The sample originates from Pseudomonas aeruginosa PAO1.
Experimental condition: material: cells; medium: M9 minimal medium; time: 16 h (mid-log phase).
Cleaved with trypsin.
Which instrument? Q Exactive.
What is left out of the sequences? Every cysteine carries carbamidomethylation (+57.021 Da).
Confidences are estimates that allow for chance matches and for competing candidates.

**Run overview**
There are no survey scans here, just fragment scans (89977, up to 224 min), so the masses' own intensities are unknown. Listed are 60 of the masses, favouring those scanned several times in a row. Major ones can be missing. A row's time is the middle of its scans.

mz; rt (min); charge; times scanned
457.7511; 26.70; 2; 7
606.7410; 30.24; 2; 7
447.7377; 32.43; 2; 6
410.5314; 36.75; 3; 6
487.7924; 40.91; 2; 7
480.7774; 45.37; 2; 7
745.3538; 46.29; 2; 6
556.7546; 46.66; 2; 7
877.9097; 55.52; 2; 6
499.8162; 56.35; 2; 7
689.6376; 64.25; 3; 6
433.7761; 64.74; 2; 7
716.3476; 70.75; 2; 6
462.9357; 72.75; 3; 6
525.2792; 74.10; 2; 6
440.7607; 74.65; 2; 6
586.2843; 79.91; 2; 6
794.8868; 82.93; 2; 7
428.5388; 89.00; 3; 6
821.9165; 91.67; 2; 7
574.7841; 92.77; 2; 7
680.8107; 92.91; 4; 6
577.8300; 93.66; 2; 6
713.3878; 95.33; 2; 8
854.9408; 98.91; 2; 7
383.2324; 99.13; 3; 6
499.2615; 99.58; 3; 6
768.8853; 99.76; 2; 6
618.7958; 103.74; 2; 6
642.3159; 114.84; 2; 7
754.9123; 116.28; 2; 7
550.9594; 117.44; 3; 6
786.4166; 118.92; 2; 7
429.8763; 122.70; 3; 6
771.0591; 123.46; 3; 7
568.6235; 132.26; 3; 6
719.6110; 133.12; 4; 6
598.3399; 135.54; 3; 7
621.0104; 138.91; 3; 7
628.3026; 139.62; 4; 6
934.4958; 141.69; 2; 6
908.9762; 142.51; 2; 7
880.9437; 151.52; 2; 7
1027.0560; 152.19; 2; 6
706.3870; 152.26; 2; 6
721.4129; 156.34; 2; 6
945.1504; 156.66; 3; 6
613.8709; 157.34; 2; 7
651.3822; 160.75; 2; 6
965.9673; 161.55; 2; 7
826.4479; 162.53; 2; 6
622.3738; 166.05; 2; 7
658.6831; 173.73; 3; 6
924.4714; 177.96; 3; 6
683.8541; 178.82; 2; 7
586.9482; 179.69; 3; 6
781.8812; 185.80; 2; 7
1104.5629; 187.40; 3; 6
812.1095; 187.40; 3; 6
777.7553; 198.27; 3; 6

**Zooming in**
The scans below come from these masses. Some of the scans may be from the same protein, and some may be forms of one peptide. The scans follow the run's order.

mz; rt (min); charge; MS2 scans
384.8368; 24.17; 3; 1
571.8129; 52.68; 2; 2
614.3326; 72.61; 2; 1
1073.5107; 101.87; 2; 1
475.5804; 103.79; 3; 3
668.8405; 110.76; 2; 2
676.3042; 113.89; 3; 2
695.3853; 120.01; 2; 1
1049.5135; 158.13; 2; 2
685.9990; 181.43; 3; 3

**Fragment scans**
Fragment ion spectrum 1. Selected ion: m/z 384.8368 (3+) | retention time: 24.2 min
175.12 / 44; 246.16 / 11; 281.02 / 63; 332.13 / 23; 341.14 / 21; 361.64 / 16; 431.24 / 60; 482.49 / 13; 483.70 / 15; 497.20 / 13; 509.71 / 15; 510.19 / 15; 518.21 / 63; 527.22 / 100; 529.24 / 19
Interpreted peaks: 175.12 = y1, 246.16 = y2, 431.24 = y4
Candidate: ATM(+15.99)ESEGGQAR
Confidence: moderate, 70%

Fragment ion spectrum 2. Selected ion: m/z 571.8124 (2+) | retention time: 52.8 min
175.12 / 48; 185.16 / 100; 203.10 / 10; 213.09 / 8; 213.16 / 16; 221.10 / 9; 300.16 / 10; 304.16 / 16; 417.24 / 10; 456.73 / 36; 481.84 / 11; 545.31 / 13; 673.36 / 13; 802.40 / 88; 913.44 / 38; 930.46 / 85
Interpreted peaks: 175.12 = y1, 304.16 = y2, 417.24 = y3, 545.31 = y4, 673.36 = y5, 802.40 = y6, 930.46 = y7, 213.16 = b2, 913.44 = y7-NH3, 456.73 = y7-H2O^2, 185.16 = a2
Candidate: VLQEQQLER
Confidence: very high, 99%

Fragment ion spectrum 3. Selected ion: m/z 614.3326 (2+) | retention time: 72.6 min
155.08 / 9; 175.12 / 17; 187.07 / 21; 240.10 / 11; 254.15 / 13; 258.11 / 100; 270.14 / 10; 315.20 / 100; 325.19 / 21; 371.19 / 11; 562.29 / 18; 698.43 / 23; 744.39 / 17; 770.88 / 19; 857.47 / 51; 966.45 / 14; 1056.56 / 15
Interpreted peaks: 315.20 = y3, 744.39 = y7, 857.47 = y8, 187.07 = b2, 258.11 = b3, 371.19 = b4, 240.10 = b3-H2O, 325.19 = QVP internal
Candidate: ADALIDSQVPAK
Confidence: high, 90%

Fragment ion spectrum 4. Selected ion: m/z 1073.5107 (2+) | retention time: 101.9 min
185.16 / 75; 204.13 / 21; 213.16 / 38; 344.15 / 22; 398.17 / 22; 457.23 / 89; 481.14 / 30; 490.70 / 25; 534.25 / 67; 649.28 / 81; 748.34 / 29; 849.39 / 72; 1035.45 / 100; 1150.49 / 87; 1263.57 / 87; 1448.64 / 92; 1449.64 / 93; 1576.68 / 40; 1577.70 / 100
Interpreted peaks: 204.13 = y2, 534.25 = y5, 649.28 = y6, 748.34 = y7, 849.39 = y8, 1035.45 = y10, 1150.49 = y11, 1263.57 = y12, 1448.64 = y14, 1576.68 = y16, 213.16 = b2, 457.23 = b4, 185.16 = a2, 1449.64 = y14 iso1
Candidate: IVEDLGAGQLDGETVDSDQGK
Confidence: very high, 99%

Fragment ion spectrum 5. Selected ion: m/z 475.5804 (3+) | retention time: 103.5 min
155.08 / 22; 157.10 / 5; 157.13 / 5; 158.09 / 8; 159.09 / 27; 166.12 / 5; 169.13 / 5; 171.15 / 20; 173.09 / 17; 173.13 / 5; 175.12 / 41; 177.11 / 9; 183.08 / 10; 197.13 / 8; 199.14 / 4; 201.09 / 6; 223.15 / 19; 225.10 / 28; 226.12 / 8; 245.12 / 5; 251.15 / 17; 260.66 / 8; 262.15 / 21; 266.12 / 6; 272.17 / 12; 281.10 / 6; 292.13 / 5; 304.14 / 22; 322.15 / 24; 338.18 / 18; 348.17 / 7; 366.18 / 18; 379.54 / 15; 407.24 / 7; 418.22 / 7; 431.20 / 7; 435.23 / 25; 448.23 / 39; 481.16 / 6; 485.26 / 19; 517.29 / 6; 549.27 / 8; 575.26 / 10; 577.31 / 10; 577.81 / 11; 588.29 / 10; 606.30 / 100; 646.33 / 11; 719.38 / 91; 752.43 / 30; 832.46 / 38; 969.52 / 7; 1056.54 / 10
Interpreted peaks: 175.12 = y1, 262.15 = y2, 448.23 = y3, 549.27 = y4, 606.30 = y5, 719.38 = y6, 832.46 = y7, 969.52 = y8, 485.26 = y8^2, 577.31 = y10^2, 201.09 = b2, 158.09 = y1-NH3, 245.12 = y2-NH3, 431.20 = y3-NH3, 588.29 = y5-H2O, 183.08 = b2-H2O, 575.26 = b6-H2O, 173.09 = a2, 223.15 = HL-CO internal, 225.10 = SH internal, 251.15 = HL internal, 304.14 = PSH-H2O internal, 322.15 = PSH internal, 338.18 = SHL internal, 435.23 = PSHL internal, 159.09 = Imm-W, 577.81 = y10^2 iso1
Candidate: EAAPSHLLGTWSR
Confidence: very high, 99%

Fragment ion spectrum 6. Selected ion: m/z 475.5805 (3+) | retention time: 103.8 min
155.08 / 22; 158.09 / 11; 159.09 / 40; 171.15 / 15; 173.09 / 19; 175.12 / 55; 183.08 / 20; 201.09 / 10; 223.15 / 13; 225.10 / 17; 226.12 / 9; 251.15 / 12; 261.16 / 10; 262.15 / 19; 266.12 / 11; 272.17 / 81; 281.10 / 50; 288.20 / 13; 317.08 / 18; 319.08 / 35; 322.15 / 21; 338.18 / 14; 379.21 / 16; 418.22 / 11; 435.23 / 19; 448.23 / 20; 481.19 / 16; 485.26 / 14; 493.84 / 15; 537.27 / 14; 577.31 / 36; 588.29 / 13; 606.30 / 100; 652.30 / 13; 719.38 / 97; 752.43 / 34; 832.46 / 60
The same precursor as scan 5 and at about the same time. Recurring here: scan 5's y1, y2, y3, y5, y6, y7, y8^2 and y10^2.
Interpreted peaks: 175.12 = y1, 262.15 = y2, 448.23 = y3, 606.30 = y5, 719.38 = y6, 832.46 = y7, 485.26 = y8^2, 577.31 = y10^2, 201.09 = b2, 158.09 = y1-NH3, 588.29 = y5-H2O, 183.08 = b2-H2O, 173.09 = a2, 223.15 = HL-CO internal, 225.10 = SH internal, 251.15 = HL internal, 322.15 = PSH internal, 338.18 = SHL internal, 435.23 = PSHL internal, 159.09 = Imm-W
Candidate: EAAPSHLLGTWSR
Confidence: very high, 99%

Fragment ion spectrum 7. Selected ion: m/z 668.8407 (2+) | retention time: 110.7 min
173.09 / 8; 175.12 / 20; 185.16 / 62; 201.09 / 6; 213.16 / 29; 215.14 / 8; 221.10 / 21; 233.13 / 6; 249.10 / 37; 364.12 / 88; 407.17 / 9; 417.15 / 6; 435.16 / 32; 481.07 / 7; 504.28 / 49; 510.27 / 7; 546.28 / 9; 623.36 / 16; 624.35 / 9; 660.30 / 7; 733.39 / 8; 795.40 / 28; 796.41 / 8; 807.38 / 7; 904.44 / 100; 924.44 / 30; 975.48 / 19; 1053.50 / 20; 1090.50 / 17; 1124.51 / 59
Interpreted peaks: 175.12 = y1, 510.27 = y4, 623.36 = y5, 795.40 = y7, 924.44 = y8, 1053.50 = y9, 1124.51 = y10, 213.16 = b2, 185.16 = a2
Candidate: VIAEEGDIFSTR
Confidence: very high, 99%

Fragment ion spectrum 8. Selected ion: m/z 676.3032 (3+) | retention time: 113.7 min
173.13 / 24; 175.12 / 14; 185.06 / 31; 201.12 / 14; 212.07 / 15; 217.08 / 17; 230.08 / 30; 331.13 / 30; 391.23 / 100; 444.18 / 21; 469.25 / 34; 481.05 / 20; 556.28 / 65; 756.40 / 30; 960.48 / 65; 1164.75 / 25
Interpreted peaks: 469.25 = y4, 556.28 = y5, 756.40 = y7, 960.48 = y9, 230.08 = b2, 331.13 = b3, 212.07 = b2-H2O, 173.13 = SL-CO internal, 201.12 = SL internal, 217.08 = ES internal
Candidate: DNTESLEDYGFTVSHQGK
Confidence: high, 90%

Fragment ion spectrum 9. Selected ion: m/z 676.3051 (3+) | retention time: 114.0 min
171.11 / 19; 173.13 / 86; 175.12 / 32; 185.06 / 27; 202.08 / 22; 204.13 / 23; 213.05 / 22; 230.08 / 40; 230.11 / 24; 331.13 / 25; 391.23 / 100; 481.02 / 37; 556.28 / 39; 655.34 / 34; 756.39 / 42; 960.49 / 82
Same precursor as scan 8 and at about the same time. Shared peaks include that scan's b2, b3, y5, y7 and y9.
Interpreted peaks: 204.13 = y2, 556.28 = y5, 655.34 = y6, 756.39 = y7, 960.49 = y9, 230.08 = b2, 331.13 = b3, 213.05 = b2-NH3, 202.08 = a2
Candidate: DNTESLEDYGFTVSHQGK
Confidence: high, 90%

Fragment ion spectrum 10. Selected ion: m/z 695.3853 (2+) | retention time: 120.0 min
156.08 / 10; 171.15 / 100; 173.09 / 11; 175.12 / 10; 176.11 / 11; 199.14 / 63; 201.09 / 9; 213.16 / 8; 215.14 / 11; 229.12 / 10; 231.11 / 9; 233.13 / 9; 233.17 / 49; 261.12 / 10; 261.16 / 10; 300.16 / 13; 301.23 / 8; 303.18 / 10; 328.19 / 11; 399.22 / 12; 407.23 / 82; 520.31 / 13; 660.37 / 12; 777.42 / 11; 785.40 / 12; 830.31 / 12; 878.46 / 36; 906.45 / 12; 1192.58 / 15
Interpreted peaks: 407.23 = y3, 520.31 = y4, 777.42 = y7, 878.46 = y8, 199.14 = b2, 328.19 = b3, 399.22 = b4, 171.15 = a2, 173.09 = TA internal, 201.09 = EA internal, 215.14 = LT internal, 229.12 = VE internal, 233.13 = PY-CO internal, 261.12 = PY internal, 300.16 = VEA internal
Candidate: VVEALTAADIPYK
Confidence: very high, 99%

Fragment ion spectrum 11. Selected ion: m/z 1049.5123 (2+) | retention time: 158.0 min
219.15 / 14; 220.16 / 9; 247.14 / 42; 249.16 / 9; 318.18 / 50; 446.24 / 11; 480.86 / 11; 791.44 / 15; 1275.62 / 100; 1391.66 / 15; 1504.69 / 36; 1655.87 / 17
Interpreted peaks: 446.24 = y4, 791.44 = y7, 1275.62 = y12, 1504.69 = y14, 247.14 = b2, 318.18 = b3, 219.15 = a2
Candidate: VFAYLNDPANSDVFVEAAR
Confidence: high, 90%

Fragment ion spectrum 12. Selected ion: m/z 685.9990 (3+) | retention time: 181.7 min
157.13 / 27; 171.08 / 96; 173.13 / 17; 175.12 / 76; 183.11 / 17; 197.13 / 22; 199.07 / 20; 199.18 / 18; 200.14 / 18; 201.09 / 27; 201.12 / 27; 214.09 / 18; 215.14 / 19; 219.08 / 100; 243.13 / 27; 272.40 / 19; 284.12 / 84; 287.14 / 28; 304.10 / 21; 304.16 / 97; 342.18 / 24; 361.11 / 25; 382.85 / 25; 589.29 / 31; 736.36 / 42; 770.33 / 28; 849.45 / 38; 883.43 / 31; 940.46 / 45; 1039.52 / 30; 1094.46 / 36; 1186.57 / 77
Interpreted peaks: none
Candidate: unassigned

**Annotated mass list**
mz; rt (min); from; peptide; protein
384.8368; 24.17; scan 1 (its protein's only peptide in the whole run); ATM(+15.99)ESEGGQAR (uncertain); Lipoprotein (A0AAQ3LHN6), if the peptide is right (rests on one peptide)
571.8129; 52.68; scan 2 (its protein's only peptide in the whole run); VLQEQQLER; mifR (rests on one peptide)
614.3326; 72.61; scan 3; ADALIDSQVPAK; fliF
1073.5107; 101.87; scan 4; IVEDLGAGQLDGETVDSDQGK; Lipoprotein (Q9HXU2)
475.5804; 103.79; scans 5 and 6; EAAPSHLLGTWSR; Lipoprotein (Q9HXU2)
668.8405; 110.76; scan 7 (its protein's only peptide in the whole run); VIAEEGDIFSTR; Probable enoyl-CoA hydratase/isomerase (Q9HW71) (rests on one peptide)
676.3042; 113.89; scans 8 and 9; DNTESLEDYGFTVSHQGK; Lipoprotein (Q9HXU2)
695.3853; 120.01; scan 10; VVEALTAADIPYK; fliF
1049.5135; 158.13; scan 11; VFAYLNDPANSDVFVEAAR; Lipoprotein (Q9HXU2)
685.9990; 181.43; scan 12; not assigned; -

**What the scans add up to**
- Scans 3 and 10: 2 peptides of Flagellar M-ring protein (fliF, Q51463). These scans cover residues 2-13 and 82-94 of its 598 residues.
- Scans 4, 5, 6, 8, 9 and 11: 4 peptides of Lipoprotein (PA3698, Q9HXU2). These scans cover residues 30-42, 72-89, 128-148 and 159-177 of its 183 residues.